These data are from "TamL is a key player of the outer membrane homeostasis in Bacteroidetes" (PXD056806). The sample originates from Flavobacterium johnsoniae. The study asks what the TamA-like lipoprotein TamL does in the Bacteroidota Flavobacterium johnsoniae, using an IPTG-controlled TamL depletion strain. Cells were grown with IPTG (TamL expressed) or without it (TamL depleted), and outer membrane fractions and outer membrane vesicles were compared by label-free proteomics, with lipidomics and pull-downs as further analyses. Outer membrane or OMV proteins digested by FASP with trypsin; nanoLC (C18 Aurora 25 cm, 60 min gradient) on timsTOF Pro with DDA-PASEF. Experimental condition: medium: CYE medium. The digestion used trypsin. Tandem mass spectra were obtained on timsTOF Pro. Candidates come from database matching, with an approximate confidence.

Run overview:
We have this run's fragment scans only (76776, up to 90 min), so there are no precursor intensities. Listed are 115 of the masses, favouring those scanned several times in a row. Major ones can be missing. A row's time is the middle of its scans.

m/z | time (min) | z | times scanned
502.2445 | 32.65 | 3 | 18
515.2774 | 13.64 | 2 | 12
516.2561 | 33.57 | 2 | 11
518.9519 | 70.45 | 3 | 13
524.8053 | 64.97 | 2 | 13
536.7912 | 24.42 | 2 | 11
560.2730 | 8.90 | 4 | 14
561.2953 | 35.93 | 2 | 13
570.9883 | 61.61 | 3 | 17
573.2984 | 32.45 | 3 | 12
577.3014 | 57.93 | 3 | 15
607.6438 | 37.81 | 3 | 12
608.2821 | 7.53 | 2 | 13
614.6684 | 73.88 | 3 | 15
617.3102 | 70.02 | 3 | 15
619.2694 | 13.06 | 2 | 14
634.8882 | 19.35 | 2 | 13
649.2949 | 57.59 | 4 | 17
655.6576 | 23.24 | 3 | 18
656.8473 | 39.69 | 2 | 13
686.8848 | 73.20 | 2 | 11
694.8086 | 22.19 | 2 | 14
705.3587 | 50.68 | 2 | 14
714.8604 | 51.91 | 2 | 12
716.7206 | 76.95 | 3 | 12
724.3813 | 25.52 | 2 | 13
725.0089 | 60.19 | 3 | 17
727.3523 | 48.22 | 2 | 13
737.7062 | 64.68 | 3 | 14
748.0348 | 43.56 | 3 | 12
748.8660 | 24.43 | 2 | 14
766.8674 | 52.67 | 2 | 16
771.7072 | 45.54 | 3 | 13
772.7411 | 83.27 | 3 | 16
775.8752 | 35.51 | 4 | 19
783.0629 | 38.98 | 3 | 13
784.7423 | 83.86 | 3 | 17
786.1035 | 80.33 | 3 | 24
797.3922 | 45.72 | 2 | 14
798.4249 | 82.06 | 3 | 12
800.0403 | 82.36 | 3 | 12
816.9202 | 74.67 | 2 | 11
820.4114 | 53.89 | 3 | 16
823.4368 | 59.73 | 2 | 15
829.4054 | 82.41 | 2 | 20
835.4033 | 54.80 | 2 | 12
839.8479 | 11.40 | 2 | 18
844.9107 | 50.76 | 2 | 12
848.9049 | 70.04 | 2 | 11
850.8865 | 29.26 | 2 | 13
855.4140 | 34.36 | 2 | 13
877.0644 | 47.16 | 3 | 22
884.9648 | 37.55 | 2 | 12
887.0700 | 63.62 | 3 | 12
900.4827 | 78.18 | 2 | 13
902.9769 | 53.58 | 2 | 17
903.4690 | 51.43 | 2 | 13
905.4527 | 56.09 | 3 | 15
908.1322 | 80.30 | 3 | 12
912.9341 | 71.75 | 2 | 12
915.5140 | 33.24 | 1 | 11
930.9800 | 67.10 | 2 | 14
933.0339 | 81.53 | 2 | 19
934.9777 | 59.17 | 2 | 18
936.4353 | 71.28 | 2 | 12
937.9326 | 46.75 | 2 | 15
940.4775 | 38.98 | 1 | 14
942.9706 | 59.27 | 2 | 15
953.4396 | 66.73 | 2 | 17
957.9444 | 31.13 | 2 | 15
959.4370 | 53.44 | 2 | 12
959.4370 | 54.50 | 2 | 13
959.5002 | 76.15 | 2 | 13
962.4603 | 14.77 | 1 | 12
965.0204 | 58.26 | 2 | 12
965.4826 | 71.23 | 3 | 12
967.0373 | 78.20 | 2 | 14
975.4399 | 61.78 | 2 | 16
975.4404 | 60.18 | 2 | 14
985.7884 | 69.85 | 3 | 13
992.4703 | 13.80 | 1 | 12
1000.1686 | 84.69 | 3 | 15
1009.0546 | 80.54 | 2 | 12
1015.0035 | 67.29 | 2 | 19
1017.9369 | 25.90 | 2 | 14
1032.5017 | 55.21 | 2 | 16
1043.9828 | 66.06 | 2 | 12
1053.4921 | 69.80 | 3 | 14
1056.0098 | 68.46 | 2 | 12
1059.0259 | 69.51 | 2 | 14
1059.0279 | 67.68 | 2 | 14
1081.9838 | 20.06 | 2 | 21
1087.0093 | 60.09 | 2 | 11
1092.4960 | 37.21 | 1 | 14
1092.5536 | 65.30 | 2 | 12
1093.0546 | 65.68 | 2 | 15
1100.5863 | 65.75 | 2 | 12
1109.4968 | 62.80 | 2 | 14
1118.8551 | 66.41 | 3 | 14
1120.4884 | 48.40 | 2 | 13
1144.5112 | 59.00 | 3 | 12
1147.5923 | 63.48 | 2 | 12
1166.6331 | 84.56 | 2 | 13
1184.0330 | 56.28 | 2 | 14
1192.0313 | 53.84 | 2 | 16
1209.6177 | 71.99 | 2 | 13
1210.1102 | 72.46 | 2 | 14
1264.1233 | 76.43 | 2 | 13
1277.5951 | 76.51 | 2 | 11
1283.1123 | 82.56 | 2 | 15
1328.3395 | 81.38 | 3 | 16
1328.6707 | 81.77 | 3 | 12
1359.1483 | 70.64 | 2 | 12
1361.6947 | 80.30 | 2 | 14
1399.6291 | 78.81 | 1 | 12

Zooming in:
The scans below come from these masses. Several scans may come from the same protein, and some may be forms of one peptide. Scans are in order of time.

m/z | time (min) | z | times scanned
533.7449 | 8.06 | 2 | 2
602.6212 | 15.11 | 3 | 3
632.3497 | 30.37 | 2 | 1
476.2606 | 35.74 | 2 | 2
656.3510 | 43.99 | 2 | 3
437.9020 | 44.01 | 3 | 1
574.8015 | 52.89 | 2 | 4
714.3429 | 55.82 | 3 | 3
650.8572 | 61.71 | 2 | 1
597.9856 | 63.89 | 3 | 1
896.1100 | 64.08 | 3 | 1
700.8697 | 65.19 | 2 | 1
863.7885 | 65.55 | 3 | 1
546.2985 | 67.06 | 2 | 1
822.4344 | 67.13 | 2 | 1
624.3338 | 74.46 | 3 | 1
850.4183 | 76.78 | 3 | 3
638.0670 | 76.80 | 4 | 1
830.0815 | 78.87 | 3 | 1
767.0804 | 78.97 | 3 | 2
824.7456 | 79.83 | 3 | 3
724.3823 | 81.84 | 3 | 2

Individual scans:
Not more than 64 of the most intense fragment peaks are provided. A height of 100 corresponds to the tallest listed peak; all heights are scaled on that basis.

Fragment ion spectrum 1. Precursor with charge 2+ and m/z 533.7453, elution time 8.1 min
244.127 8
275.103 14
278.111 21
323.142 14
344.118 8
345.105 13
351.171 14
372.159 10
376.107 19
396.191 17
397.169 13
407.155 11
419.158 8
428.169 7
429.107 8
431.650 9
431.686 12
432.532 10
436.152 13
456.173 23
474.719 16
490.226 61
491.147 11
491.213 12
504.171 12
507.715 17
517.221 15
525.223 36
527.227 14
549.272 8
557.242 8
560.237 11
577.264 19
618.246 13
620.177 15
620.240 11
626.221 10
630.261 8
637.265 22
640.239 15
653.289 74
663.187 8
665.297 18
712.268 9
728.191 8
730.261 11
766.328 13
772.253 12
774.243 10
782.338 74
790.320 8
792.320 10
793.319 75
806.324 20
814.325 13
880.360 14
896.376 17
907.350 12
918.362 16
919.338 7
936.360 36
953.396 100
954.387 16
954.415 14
Peptide: LGNEYNDNK
Conf.: confident, 99%
From: Outer membrane efflux protein (Fjoh_4293, A5FBX4)
Peak annotations: y8 (953.396), y6 (782.338), y5 (653.289), y4 (490.226), b5 (577.264), b4-H2O (396.191), y7 (896.376), b4-NH3 (397.169), internal NEY (407.155), b5-NH3 (560.237), internal NDN (344.118), y2-NH3 (244.127)

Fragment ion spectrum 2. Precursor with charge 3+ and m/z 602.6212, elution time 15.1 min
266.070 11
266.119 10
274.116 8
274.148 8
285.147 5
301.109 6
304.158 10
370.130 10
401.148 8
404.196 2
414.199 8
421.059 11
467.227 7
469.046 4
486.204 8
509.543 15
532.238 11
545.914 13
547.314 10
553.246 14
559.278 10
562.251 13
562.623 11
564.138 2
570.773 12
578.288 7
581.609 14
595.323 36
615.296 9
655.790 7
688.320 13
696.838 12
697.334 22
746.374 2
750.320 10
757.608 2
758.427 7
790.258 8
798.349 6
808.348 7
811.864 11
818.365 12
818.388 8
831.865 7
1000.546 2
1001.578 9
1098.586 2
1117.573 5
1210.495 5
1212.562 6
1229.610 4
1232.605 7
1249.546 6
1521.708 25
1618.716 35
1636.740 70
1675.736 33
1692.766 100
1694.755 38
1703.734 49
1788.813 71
Compared with scan 1, this peptide measures about 739.37 Da heavier. Moved by the same mass: that scan's y4 to 1229.610 (y9 here), y6 to 1521.708 (y11 here), y8 to 1692.766 (y13 here).
Peptide: LGNEYNDNKYKYER
Conf.: confident, 99%
From: Outer membrane efflux protein (Fjoh_4293, A5FBX4)
Peak annotations: y13 (1692.766), y4 (595.323), y12-NH3 (1618.716), y13-NH3 (1675.736), y11 (1521.708), y10-NH3++ (688.320), y10++ (696.838), y12++ (818.365), y2 (304.158), y9++ (615.296), b4 (414.199), y3 (467.227), y4-NH3 (578.288), y9-NH3 (1212.562), y9 (1229.610)

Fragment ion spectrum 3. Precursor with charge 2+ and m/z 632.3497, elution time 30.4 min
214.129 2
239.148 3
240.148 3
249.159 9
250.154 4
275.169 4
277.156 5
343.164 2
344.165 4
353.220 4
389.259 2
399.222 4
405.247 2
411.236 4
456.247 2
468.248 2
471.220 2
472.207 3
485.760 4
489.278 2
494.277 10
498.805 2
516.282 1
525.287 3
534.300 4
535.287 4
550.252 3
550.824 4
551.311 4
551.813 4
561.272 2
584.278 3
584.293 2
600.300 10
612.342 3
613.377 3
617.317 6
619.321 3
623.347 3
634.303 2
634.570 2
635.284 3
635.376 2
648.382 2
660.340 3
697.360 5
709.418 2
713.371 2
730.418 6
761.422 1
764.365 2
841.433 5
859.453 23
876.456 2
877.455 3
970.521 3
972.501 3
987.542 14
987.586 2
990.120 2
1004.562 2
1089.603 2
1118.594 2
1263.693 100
Peptide: YLKEINDLQK
Conf.: confident, 99%
From: Outer membrane efflux protein (Fjoh_4293, A5FBX4)
Peak annotations: precursor (1263.693), y7 (859.453), y8 (987.542), y8++ (494.277), y5-NH3 (600.300), a2 (249.159), y6 (730.418), y5 (617.317), y7-H2O (841.433), b2 (277.156), y9++ (550.824), y8-NH3++ (485.760), b4 (534.300), y2 (275.169), precursor-H2O++ (623.347), y8-NH3 (970.521), b8-NH3 (972.501), internal EIND (472.207), b7 (876.456), internal IND (343.164), internal NDLQ (471.220), y6-NH3 (713.371), b3 (405.247), internal INDL (456.247), b4-H2O (516.282), b6 (761.422)

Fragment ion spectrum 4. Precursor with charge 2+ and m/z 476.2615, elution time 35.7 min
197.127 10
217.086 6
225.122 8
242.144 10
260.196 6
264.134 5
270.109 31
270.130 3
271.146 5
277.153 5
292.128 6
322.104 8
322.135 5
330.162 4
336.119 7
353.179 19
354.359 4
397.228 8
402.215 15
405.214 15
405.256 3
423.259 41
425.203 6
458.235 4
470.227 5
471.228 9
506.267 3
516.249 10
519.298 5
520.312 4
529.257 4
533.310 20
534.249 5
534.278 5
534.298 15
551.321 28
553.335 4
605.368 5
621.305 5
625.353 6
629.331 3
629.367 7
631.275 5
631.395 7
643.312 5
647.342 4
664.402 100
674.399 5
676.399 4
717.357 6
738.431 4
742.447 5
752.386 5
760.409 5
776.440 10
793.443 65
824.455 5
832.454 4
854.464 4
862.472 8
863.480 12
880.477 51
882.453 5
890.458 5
Peptide: ASELQYLK
Conf.: confident, 99%
From: Outer membrane efflux protein (Fjoh_4293, A5FBX4)
Peak annotations: y5 (664.402), y6 (793.443), y7 (880.477), y3 (423.259), b3-H2O (270.109), y4 (551.321), y4-H2O (533.310), internal LQY (405.214), y4-NH3 (534.298), y7-H2O (862.472), y6++ (397.228), internal QY (292.128), y2 (260.196), internal QY-CO (264.134), internal YL (277.153), b5 (529.257)

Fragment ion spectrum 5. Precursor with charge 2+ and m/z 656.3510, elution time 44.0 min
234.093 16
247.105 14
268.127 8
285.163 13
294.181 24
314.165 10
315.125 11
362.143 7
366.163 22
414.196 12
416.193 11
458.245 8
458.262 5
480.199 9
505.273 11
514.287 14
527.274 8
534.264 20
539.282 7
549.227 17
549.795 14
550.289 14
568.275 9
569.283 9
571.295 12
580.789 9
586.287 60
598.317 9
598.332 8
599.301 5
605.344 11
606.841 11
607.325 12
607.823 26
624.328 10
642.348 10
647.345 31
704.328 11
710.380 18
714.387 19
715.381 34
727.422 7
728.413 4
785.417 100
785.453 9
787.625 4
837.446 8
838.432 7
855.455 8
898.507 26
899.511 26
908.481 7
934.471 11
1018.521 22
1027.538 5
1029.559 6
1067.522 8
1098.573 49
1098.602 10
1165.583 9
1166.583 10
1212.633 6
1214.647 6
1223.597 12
Peptide: VNAEIAKEYFK
Conf.: confident, 99%
From: Outer membrane efflux protein (Fjoh_4293, A5FBX4)
Peak annotations: y6 (785.417), y4 (586.287), y9 (1098.573), precursor-H2O++ (647.345), y7 13C (899.511), y7 (898.507), y2 (294.181), b9 (1018.521), y5 (714.387), y8++ (514.287), y9++ (549.795), b4 (414.196), y8-H2O++ (505.273), b10 13C (1166.583), b6 (598.317), y4-H2O (568.275), b10 (1165.583), b3-NH3 (268.127), b5 (527.274), b8-H2O (837.446), b8 (855.455), b8-NH3 (838.432), y10 (1212.633), y8 (1027.538)

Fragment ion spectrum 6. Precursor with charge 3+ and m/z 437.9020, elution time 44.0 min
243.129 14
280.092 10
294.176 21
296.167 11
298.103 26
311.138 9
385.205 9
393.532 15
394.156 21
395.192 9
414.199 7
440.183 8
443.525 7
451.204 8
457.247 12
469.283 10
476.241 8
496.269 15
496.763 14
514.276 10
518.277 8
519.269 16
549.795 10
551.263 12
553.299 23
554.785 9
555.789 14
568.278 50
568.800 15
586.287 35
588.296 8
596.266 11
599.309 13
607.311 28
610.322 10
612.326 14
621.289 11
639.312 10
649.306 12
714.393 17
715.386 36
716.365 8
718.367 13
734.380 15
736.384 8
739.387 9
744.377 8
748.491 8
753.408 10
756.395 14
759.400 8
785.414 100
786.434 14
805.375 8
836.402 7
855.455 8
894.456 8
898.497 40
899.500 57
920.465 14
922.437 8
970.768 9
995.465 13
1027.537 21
Same neutral mass as scan 5, at another charge and at about the same time. The peaks in common include scan 5's y2, y4, y5, y6, y7, y8, y8++ and y9++.
Peptide: VNAEIAKEYFK
Conf.: confident, 99%
From: Outer membrane efflux protein (Fjoh_4293, A5FBX4)
Peak annotations: y6 (785.414), y4-H2O (568.278), y7 (898.497), y4 (586.287), y2 (294.176), y8 (1027.537), y5 (714.393), y3 (457.247), y9++ (549.795), y8++ (514.276), internal AEIA (385.205), b8 (855.455), internal EYF (440.183), b4 (414.199)

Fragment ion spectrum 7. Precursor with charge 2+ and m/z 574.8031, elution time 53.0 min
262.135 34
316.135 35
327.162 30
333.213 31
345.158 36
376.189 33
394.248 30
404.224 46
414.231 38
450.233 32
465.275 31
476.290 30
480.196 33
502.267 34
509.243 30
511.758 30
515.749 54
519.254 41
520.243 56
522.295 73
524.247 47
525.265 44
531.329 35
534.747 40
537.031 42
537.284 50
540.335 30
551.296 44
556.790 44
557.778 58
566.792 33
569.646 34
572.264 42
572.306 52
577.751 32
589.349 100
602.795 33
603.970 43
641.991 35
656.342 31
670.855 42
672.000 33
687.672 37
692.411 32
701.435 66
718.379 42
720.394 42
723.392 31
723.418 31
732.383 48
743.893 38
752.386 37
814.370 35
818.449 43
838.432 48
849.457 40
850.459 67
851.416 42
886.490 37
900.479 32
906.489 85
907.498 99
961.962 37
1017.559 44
Peptide: NQAEALFLDK
Conf.: probable, 90%
From: Outer membrane efflux protein (Fjoh_4293, A5FBX4)
Peak annotations: y8 13C (907.498), y8 (906.489), y4 (522.295), y2 (262.135)

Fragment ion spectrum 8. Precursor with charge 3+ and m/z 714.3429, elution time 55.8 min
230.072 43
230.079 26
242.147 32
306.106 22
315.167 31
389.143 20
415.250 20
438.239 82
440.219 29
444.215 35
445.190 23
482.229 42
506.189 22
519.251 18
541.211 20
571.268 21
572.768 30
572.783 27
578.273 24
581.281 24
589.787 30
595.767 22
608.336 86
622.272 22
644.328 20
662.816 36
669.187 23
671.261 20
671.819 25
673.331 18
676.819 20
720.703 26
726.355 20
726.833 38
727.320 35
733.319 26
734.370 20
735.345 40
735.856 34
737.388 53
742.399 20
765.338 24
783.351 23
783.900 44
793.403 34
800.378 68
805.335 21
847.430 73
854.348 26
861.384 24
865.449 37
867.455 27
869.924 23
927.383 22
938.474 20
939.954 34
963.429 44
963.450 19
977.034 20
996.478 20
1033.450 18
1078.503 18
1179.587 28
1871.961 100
Peptide: DNLTDLQYNQAQEAVYQK
Conf.: confident, 99%
From: Outer membrane efflux protein (Fjoh_4293, A5FBX4)
Peak annotations: y5 (608.336), y3 (438.239), y7-H2O (847.430), b7 (800.378), y6 (737.388), y12++ (735.345), y12-NH3++ (726.833), y7 (865.449), y11-NH3++ (662.816), b4 (444.215), a3 (315.167), y10++ (589.787), b2 (230.079), y10-NH3++ (581.281), b7-NH3 (783.351), y12-H2O++ (726.355), b8 (963.450)

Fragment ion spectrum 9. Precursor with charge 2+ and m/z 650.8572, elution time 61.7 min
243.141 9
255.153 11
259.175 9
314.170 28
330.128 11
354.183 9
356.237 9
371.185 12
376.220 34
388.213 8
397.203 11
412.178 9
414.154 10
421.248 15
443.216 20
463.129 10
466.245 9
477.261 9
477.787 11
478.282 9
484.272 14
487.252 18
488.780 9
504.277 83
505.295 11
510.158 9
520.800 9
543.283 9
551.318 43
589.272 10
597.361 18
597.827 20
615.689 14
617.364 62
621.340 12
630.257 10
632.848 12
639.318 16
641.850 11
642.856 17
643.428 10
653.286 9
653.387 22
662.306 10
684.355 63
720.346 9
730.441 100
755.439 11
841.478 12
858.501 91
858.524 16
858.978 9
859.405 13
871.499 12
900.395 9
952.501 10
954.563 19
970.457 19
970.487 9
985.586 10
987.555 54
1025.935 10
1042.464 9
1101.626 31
Peptide: AELEQLIQTAGK
Conf.: confident, 99%
From: Outer membrane efflux protein (Fjoh_4293, A5FBX4)
Peak annotations: y7 (730.441), y8 (858.501), y5 (504.277), b6 (684.355), y6 (617.364), y9 (987.555), y4 (376.220), b3 (314.170), b4 (443.216), y5-NH3 (487.252), y8-NH3++ (421.248), internal LEQL (484.272), y8-NH3 (841.478), precursor-H2O++ (641.850)

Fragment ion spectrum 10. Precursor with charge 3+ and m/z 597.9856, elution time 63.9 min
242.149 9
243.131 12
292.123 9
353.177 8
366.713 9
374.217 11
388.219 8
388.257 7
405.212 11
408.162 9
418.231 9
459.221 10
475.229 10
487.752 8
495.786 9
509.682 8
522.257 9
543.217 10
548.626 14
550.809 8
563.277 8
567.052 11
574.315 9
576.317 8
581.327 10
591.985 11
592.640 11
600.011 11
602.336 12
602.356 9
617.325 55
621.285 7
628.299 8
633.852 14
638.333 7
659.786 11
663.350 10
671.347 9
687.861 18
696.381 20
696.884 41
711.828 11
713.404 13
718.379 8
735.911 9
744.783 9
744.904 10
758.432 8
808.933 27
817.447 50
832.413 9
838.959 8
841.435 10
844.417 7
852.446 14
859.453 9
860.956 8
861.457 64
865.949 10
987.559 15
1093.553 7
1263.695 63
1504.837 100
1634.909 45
Compared with scan 3, this peptide measures about 528.25 Da heavier. Recurring here: scan 3's y5, y7 and y8.
Peptide: ASELQYLKEINDLQK
Conf.: confident, 99%
From: Outer membrane efflux protein (Fjoh_4293, A5FBX4)
Peak annotations: y12 (1504.837), y10 (1263.695), y5 (617.325), y13++ (817.447), y13-NH3++ (808.933), y11++ (696.381), y11-NH3++ (687.861), y8 (987.559), y14-NH3++ (852.446), precursor-H2O+++ (591.985), internal LQY (405.212), y7-H2O (841.435), y7 (859.453), internal LQ (242.149), y14++ (860.956), y3 (388.257)

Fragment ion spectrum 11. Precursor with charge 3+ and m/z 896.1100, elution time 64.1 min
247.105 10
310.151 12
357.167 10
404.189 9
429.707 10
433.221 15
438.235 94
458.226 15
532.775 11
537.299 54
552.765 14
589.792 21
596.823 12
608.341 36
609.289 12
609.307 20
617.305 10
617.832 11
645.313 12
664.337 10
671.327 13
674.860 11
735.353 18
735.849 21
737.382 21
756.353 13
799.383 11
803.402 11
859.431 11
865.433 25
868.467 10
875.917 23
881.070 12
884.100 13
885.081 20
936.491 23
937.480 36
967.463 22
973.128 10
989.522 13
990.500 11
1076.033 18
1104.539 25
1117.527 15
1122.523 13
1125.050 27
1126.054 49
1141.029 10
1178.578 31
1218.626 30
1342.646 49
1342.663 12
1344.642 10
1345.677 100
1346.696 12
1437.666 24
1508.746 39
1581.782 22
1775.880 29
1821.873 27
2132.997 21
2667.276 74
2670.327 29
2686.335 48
Compared with scan 8, this peptide measures about 545.30 Da heavier. Shared peaks include scan 8's y3, y5, y6, y7, y10++ and y12++. Shifted by that mass: that scan's b4 to 989.522 (b8 here), b7 to 1345.677 (b11 here), b8 to 1508.746 (b12 here).
Peptide: IEFRDNLTDLQYNQAQEAVYQK
Conf.: confident, 99%
From: Outer membrane efflux protein (Fjoh_4293, A5FBX4)
Peak annotations: b11 (1345.677), y3 (438.235), y4 (537.299), b12 (1508.746), y5 (608.341), y10 (1178.578), b19++ (1125.050), b15 (1821.873), b9 (1104.539), y7 (865.433), b14++ (875.917), y8 (936.491), b18-NH3 (2132.997), y12++ 13C (735.849), y10++ (589.792), y6 (737.382), b10++ (609.307), y12++ (735.353), internal TDLQ (458.226), y7++ (433.221), b9++ (552.765), y11++ (671.327), b8 (989.522), y9++ (532.775), b11-H2O++ (664.337)

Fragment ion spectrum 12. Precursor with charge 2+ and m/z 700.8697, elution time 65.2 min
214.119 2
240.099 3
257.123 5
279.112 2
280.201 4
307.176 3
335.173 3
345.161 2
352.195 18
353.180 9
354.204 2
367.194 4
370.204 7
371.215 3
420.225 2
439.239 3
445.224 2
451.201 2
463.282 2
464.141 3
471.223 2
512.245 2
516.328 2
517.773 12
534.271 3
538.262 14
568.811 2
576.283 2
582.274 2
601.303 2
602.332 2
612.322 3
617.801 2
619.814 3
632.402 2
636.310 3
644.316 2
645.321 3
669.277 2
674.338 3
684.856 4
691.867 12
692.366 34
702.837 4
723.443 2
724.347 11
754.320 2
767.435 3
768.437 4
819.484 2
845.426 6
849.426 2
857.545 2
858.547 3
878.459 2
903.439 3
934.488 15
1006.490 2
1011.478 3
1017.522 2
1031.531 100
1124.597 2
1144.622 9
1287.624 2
Peptide: QQLPPLWGNYGK
Conf.: confident, 99%
From: Outer membrane efflux protein (Fjoh_4293, A5FBX4)
Peak annotations: y9 (1031.531), precursor-NH3++ (692.366), b3-H2O (352.195), y8 (934.488), y5 (538.262), precursor-H2O++ (691.867), y6 (724.347), y10 (1144.622), b3-NH3 (353.180), b3 (370.204), b2 (257.123), y3 (367.194), b2-NH3 (240.099), b9-NH3 (1017.522)

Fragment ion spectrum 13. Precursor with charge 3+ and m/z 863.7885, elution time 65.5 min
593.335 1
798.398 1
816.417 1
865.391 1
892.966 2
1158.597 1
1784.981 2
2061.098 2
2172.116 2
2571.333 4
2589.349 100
Peptide: ASELQYLKEINDLQKENNALQK
Conf.: possible, 60%
From: Outer membrane efflux protein (Fjoh_4293, A5FBX4), if the peptide is right
Peak annotations: precursor (2589.349), y15 (1784.981), y17 (2061.098), y18-NH3 (2172.116), y15++ (892.966), y7 (816.417), b10-NH3 (1158.597), y7-H2O (798.398), y10++ (593.335)

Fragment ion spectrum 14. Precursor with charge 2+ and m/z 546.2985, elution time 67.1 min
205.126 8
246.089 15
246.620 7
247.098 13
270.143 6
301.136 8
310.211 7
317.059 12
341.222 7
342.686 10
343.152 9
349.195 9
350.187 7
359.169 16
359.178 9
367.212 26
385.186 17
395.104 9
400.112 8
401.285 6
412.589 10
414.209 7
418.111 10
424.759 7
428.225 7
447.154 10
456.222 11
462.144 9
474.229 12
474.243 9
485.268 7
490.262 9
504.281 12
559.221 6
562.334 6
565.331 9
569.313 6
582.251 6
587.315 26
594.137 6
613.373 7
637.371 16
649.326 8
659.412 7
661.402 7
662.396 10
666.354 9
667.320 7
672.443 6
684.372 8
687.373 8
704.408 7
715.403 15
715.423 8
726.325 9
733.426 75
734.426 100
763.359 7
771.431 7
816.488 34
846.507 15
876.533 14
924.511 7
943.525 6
Peptide: MNLPAASFIK
Conf.: possible, 60%
From: Outer membrane efflux protein (Fjoh_4293, A5FBX4), if the peptide is right
Peak annotations: y7 (733.426), internal PAASFI (587.315), y7++ (367.212), y8 (846.507), b2 (246.089), internal PAASF (474.229), b4 (456.222), b3 (359.178), y5 (565.331), y7-H2O (715.423), b7-H2O (667.320), y9-NH3 (943.525)

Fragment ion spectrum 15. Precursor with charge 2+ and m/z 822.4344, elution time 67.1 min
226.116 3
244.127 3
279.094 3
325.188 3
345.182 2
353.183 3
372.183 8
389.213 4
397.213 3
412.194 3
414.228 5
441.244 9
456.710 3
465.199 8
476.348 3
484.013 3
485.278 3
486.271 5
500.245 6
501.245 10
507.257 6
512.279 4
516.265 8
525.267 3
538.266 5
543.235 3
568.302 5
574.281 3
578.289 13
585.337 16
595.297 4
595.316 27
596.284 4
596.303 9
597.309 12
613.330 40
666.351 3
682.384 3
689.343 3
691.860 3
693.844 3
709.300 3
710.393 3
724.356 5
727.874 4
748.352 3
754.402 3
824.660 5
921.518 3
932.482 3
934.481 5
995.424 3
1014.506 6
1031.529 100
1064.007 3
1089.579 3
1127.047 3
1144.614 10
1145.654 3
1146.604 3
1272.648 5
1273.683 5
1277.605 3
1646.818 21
Compared with scan 12, the neutral mass is about 243.13 Da heavier. Shared peaks include that scan's y5, y8, y9 and y10. Shifted by that mass: that scan's b2 to 500.245 (b5 here), b3 to 613.330 (b6 here).
Peptide: ATAQQLPPLWGNYGK
Conf.: probable, 90%
From: Outer membrane efflux protein (Fjoh_4293, A5FBX4)
Peak annotations: y9 (1031.529), b6 (613.330), b6-H2O (595.316), a6 (585.337), y10 (1144.614), b6-NH3 (596.303), internal AQQL (441.244), y9++ (516.265), b4 (372.183), y9-NH3 (1014.506), b5 (500.245), y5 (538.266), y8 (934.481), y13-NH3++ (727.874), b10-NH3 (1089.579), b11-NH3 (1146.604), b7 (710.393), a7 (682.384), b3-H2O (226.116), b3 (244.127)

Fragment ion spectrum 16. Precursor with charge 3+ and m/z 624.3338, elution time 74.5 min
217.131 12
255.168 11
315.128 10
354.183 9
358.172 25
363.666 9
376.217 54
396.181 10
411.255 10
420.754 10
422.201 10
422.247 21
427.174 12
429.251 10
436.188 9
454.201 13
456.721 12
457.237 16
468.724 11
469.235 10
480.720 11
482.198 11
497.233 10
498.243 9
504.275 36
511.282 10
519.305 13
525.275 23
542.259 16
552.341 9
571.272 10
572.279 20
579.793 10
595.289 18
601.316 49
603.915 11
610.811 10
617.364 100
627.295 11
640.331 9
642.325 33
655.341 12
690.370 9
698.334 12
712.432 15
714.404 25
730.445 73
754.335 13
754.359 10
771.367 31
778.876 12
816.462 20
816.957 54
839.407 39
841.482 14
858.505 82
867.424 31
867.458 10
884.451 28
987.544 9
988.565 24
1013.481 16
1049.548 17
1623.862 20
Against scan 9, this peptide measures about 570.28 Da heavier. Recurring here: scan 9's y4, y5, y6, y7, y8 and y9. Moved by the same mass: scan 9's b3 to 884.451 (b8 here), b4 to 1013.481 (b9 here).
Peptide: TQQVNAELEQLIQTAGK
Conf.: confident, 99%
From: Outer membrane efflux protein (Fjoh_4293, A5FBX4)
Peak annotations: y6 (617.364), y8 (858.505), y7 (730.445), y4 (376.217), y5 (504.275), b6 (642.325), b7 (771.367), b8-NH3 (867.424), b8 (884.451), b3 (358.172), y15-H2O (1623.862), b9 (1013.481), b4 (457.237), y7-H2O (712.432), y8-NH3 (841.482), b7-NH3 (754.335), internal NAE (315.128), b5 (571.272), y8-H2O++ (420.754), y9 (987.544)

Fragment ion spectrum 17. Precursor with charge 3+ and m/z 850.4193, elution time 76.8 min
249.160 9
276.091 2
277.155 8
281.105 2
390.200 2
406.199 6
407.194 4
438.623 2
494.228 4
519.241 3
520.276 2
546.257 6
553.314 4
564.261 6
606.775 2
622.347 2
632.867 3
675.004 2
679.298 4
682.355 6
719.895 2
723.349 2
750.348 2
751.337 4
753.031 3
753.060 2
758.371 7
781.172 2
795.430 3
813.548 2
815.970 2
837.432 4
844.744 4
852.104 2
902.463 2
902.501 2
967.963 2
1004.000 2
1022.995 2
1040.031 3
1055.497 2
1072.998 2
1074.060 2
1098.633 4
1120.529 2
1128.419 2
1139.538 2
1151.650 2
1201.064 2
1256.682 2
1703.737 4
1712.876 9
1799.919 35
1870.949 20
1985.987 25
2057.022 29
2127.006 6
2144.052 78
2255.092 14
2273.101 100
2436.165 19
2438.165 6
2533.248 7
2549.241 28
Peptide: LYESADASFEGDLDKLLESYRK
Conf.: confident, 99%
From: Outer membrane efflux protein (Fjoh_4293, A5FBX4)
Peak annotations: y20 (2273.101), y19 (2144.052), y15 (1799.919), y18 (2057.022), precursor (2549.241), y17 (1985.987), y16 (1870.949), y21 (2436.165), y20-H2O (2255.092), a2 (249.160), y14 (1712.876), b2 (277.155), y20+++ (758.371), b3 (406.199), b5-H2O (546.257), y19-NH3 (2127.006), y5 (682.355), b5 (564.261), b6 (679.298), y4 (553.314), precursor-NH3+++ (844.744), y10++ (632.867), y6 (795.430), y9 (1151.650)

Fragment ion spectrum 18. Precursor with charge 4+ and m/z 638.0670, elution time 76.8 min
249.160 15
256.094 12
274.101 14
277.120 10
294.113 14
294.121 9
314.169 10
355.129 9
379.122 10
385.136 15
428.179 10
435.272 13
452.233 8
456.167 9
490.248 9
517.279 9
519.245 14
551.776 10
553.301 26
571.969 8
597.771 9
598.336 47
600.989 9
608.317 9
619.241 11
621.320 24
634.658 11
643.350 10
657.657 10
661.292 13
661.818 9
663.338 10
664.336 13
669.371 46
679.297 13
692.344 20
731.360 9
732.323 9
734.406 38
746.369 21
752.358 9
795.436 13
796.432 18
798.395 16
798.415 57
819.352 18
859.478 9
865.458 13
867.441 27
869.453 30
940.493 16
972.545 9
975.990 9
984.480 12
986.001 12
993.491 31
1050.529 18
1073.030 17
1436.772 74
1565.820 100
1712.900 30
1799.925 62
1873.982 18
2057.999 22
Same neutral mass as scan 17, in a different charge state and at about the same time. The peaks in common include that scan's b6, y4, y6, y14 and y15.
Peptide: LYESADASFEGDLDKLLESYRK
Conf.: probable, 90%
From: Outer membrane efflux protein (Fjoh_4293, A5FBX4)
Peak annotations: y13 (1565.820), y12 (1436.772), y15 (1799.925), y17++ (993.491), y14 (1712.900), y4 (553.301), b8-H2O (819.352), a2 (249.160), internal SAD (274.101), b6 (679.297), y6 (795.436), b6-H2O (661.292), y5-H2O (664.336), y17-H2O++ (984.480), internal SAD-H2O (256.094), b7-H2O (732.323)

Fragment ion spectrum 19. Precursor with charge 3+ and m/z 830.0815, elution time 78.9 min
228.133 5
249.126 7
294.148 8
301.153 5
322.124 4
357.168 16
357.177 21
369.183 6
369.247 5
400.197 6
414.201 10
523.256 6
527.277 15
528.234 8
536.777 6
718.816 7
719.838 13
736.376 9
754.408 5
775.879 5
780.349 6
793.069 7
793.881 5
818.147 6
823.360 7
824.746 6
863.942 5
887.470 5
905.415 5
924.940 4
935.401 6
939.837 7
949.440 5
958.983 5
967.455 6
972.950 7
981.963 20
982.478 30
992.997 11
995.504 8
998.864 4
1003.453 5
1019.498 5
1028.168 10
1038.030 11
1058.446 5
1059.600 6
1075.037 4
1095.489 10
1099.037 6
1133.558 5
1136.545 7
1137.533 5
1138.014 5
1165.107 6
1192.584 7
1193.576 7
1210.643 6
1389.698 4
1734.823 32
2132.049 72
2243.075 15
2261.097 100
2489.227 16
Peptide: NIEGINLANLMESAIENRPDM(+15.99)K
Conf.: probable, 90%
From: Outer membrane efflux protein (Fjoh_4293, A5FBX4)
Peak annotations: y20 (2261.097), y19 (2132.049), y15 (1734.823), b3 (357.177), y20-H2O (2243.075), b5 (527.277), y18++ (1038.030), b4 (414.201), y2 (294.148), y12++ (718.816), y17-NH3++ (972.950), internal ENR (400.197), b7 (754.408), b2 (228.133), y7 (905.415)

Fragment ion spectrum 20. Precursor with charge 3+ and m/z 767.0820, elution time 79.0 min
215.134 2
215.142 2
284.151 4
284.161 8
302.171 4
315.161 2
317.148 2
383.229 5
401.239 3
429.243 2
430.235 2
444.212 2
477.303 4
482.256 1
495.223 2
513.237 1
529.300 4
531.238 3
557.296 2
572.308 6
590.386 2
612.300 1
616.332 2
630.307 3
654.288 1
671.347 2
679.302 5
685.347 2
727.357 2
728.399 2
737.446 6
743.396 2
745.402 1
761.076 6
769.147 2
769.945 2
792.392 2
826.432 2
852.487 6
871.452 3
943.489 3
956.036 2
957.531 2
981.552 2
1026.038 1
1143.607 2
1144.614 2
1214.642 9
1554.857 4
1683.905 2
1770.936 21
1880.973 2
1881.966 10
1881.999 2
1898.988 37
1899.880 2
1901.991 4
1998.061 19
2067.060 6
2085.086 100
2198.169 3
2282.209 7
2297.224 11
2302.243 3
Peptide: TLSVQSEVLQAYQDFITTKK
Conf.: confident, 99%
From: Outer membrane efflux protein (Fjoh_4293, A5FBX4)
Peak annotations: y18 (2085.086), y16 (1898.988), y15 (1770.936), y17 (1998.061), y16-NH3 (1881.966), y10 (1214.642), b3-H2O (284.161), precursor-H2O+++ (761.076), y18-H2O (2067.060), y6 (737.446), y9++ (572.308), y7 (852.487), b4-H2O (383.229), b5 (529.300), y13 (1554.857), y4 (477.303), b3 (302.171), y19 (2198.169), b4 (401.239), y9 13C (1144.614), y14 (1683.905), internal VQSE (444.212), b2 (215.142), y16-H2O (1880.973), b9 (957.531), b8-H2O (826.432), y12++ (728.399), b6 (616.332), y5 (590.386), y9 (1143.607), b7-H2O (727.357), y8-NH3++ (482.256)

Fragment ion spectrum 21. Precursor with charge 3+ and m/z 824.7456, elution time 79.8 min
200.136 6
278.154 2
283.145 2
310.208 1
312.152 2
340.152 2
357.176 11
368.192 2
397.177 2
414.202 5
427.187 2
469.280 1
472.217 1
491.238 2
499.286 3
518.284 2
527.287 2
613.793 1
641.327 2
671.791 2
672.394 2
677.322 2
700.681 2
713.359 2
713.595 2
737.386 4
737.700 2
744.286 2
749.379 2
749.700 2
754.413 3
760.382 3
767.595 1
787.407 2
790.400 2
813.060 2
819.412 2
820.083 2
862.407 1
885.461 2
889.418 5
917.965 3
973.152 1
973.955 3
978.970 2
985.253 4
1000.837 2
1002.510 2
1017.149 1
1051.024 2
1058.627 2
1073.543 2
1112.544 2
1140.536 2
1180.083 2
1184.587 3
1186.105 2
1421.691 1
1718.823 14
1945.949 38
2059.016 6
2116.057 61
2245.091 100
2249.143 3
Compared with scan 19, the neutral mass is about 16.01 Da lighter. Recurring here: that scan's b3, b4, b5 and b7. Shifted by that mass: that scan's y7 to 889.418, y15 to 1718.823, y19 to 2116.057, y20 to 2245.091.
Peptide: NIEGINLANLMESAIENRPDMK
Conf.: confident, 99%
From: Outer membrane efflux protein (Fjoh_4293, A5FBX4)
Peak annotations: y20 (2245.091), y19 (2116.057), y17 (1945.949), y15 (1718.823), b3 (357.176), a2 (200.136), y18 (2059.016), y7 (889.418), b4 (414.202), b7-NH3 (737.386), a5 (499.286), b7 (754.413), y6 (760.382), b5 (527.287), b6 (641.327), y2 (278.154), y8 (1002.510), y9 (1073.543), b3-NH3 (340.152), b4-NH3 (397.177), y4-H2O (472.217)

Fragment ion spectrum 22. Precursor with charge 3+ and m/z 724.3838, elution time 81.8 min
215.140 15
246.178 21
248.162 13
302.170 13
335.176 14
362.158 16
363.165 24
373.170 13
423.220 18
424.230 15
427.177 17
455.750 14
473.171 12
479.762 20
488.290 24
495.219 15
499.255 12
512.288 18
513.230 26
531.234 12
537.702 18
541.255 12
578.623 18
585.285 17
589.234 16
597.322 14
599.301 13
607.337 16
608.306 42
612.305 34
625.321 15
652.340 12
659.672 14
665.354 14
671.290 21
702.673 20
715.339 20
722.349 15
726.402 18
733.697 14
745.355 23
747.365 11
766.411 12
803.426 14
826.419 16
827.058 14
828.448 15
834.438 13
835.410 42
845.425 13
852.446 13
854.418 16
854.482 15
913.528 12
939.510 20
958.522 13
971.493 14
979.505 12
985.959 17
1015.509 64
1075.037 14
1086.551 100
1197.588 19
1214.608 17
Against scan 20, this peptide measures about 128.09 Da lighter. Shared peaks include that scan's b2 and b3. Shifted by that mass: scan 20's y9 to 1015.509 (y8 here), y10 to 1086.551 (y9 here).
Peptide: TLSVQSEVLQAYQDFITTK
Conf.: probable, 90%
From: Outer membrane efflux protein (Fjoh_4293, A5FBX4)
Peak annotations: y9 (1086.551), y8 (1015.509), y7-NH3 (835.410), internal QAY (363.165), b9-H2O (939.510), y10-NH3 (1197.588), y10 (1214.608), b2 (215.140), b3 (302.170), b6-NH3 (599.301), y2 (248.162), y7-H2O (834.438), y7 (852.446), y8-H2O++ (499.255)

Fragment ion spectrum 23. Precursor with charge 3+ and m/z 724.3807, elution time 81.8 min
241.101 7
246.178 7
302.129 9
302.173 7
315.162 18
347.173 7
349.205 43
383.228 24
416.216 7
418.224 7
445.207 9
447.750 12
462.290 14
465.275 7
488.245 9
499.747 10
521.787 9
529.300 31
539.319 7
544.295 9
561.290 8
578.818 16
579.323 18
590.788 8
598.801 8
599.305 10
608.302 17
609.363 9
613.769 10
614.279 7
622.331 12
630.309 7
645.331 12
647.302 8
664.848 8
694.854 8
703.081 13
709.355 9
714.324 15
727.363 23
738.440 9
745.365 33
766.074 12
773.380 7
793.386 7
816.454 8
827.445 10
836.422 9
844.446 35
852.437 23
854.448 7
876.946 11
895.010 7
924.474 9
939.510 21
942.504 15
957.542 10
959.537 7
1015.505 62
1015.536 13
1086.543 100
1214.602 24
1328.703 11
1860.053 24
Same precursor as scan 22 and at about the same time. Recurring here: scan 22's b3, y7, y8, y9 and y10.
Peptide: TLSVQSEVLQAYQDFITTK
Conf.: confident, 99%
From: Outer membrane efflux protein (Fjoh_4293, A5FBX4)
Peak annotations: y9 (1086.543), y8 (1015.505), y3 (349.205), b8 (844.446), b7 (745.365), b5 (529.300), y10 (1214.602), b4-H2O (383.228), b7-H2O (727.363), y7 (852.437), b9-H2O (939.510), y4 (462.290), y15-H2O++ (876.946), b9 (957.542), y8-NH3++ (499.747), b6-NH3 (599.305), y5 (609.363), y10-H2O++ (598.801), b3 (302.173)

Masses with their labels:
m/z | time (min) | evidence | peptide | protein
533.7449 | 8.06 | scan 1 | LGNEYNDNK | Outer membrane efflux protein (A5FBX4)
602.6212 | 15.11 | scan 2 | LGNEYNDNKYKYER | Outer membrane efflux protein (A5FBX4)
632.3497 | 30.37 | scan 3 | YLKEINDLQK | Outer membrane efflux protein (A5FBX4)
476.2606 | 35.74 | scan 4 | ASELQYLK | Outer membrane efflux protein (A5FBX4)
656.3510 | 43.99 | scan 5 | VNAEIAKEYFK | Outer membrane efflux protein (A5FBX4)
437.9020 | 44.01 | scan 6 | VNAEIAKEYFK | Outer membrane efflux protein (A5FBX4)
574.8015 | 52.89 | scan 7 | NQAEALFLDK | Outer membrane efflux protein (A5FBX4)
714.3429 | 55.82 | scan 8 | DNLTDLQYNQAQEAVYQK | Outer membrane efflux protein (A5FBX4)
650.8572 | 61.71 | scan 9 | AELEQLIQTAGK | Outer membrane efflux protein (A5FBX4)
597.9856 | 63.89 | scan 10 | ASELQYLKEINDLQK | Outer membrane efflux protein (A5FBX4)
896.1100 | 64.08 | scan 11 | IEFRDNLTDLQYNQAQEAVYQK | Outer membrane efflux protein (A5FBX4)
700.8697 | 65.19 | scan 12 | QQLPPLWGNYGK | Outer membrane efflux protein (A5FBX4)
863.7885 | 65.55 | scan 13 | ASELQYLKEINDLQKENNALQK (uncertain) | Outer membrane efflux protein (A5FBX4), if the peptide is right
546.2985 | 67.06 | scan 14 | MNLPAASFIK (uncertain) | Outer membrane efflux protein (A5FBX4), if the peptide is right
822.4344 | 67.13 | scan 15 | ATAQQLPPLWGNYGK | Outer membrane efflux protein (A5FBX4)
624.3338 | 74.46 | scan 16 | TQQVNAELEQLIQTAGK | Outer membrane efflux protein (A5FBX4)
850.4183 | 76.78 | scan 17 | LYESADASFEGDLDKLLESYRK | Outer membrane efflux protein (A5FBX4)
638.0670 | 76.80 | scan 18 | LYESADASFEGDLDKLLESYRK | Outer membrane efflux protein (A5FBX4)
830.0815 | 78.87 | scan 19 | NIEGINLANLMESAIENRPDM(+15.99)K | Outer membrane efflux protein (A5FBX4)
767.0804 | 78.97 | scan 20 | TLSVQSEVLQAYQDFITTKK | Outer membrane efflux protein (A5FBX4)
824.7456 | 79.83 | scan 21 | NIEGINLANLMESAIENRPDMK | Outer membrane efflux protein (A5FBX4)
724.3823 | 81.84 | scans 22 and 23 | TLSVQSEVLQAYQDFITTK | Outer membrane efflux protein (A5FBX4)

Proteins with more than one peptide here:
- Scans 1, 2, 3, 4, 5, 6, 7, 8, 9, 10, 11, 12, 15, 16, 17, 18, 19, 20, 21, 22 and 23: 17 peptides of Outer membrane efflux protein (Fjoh_4293, A5FBX4). These scans cover residues 16-25, 65-96, 106-116, 124-145, 176-190, 224-245, 249-262 and 322-363 of its 412 residues. Scans 13 and 14 may belong here too.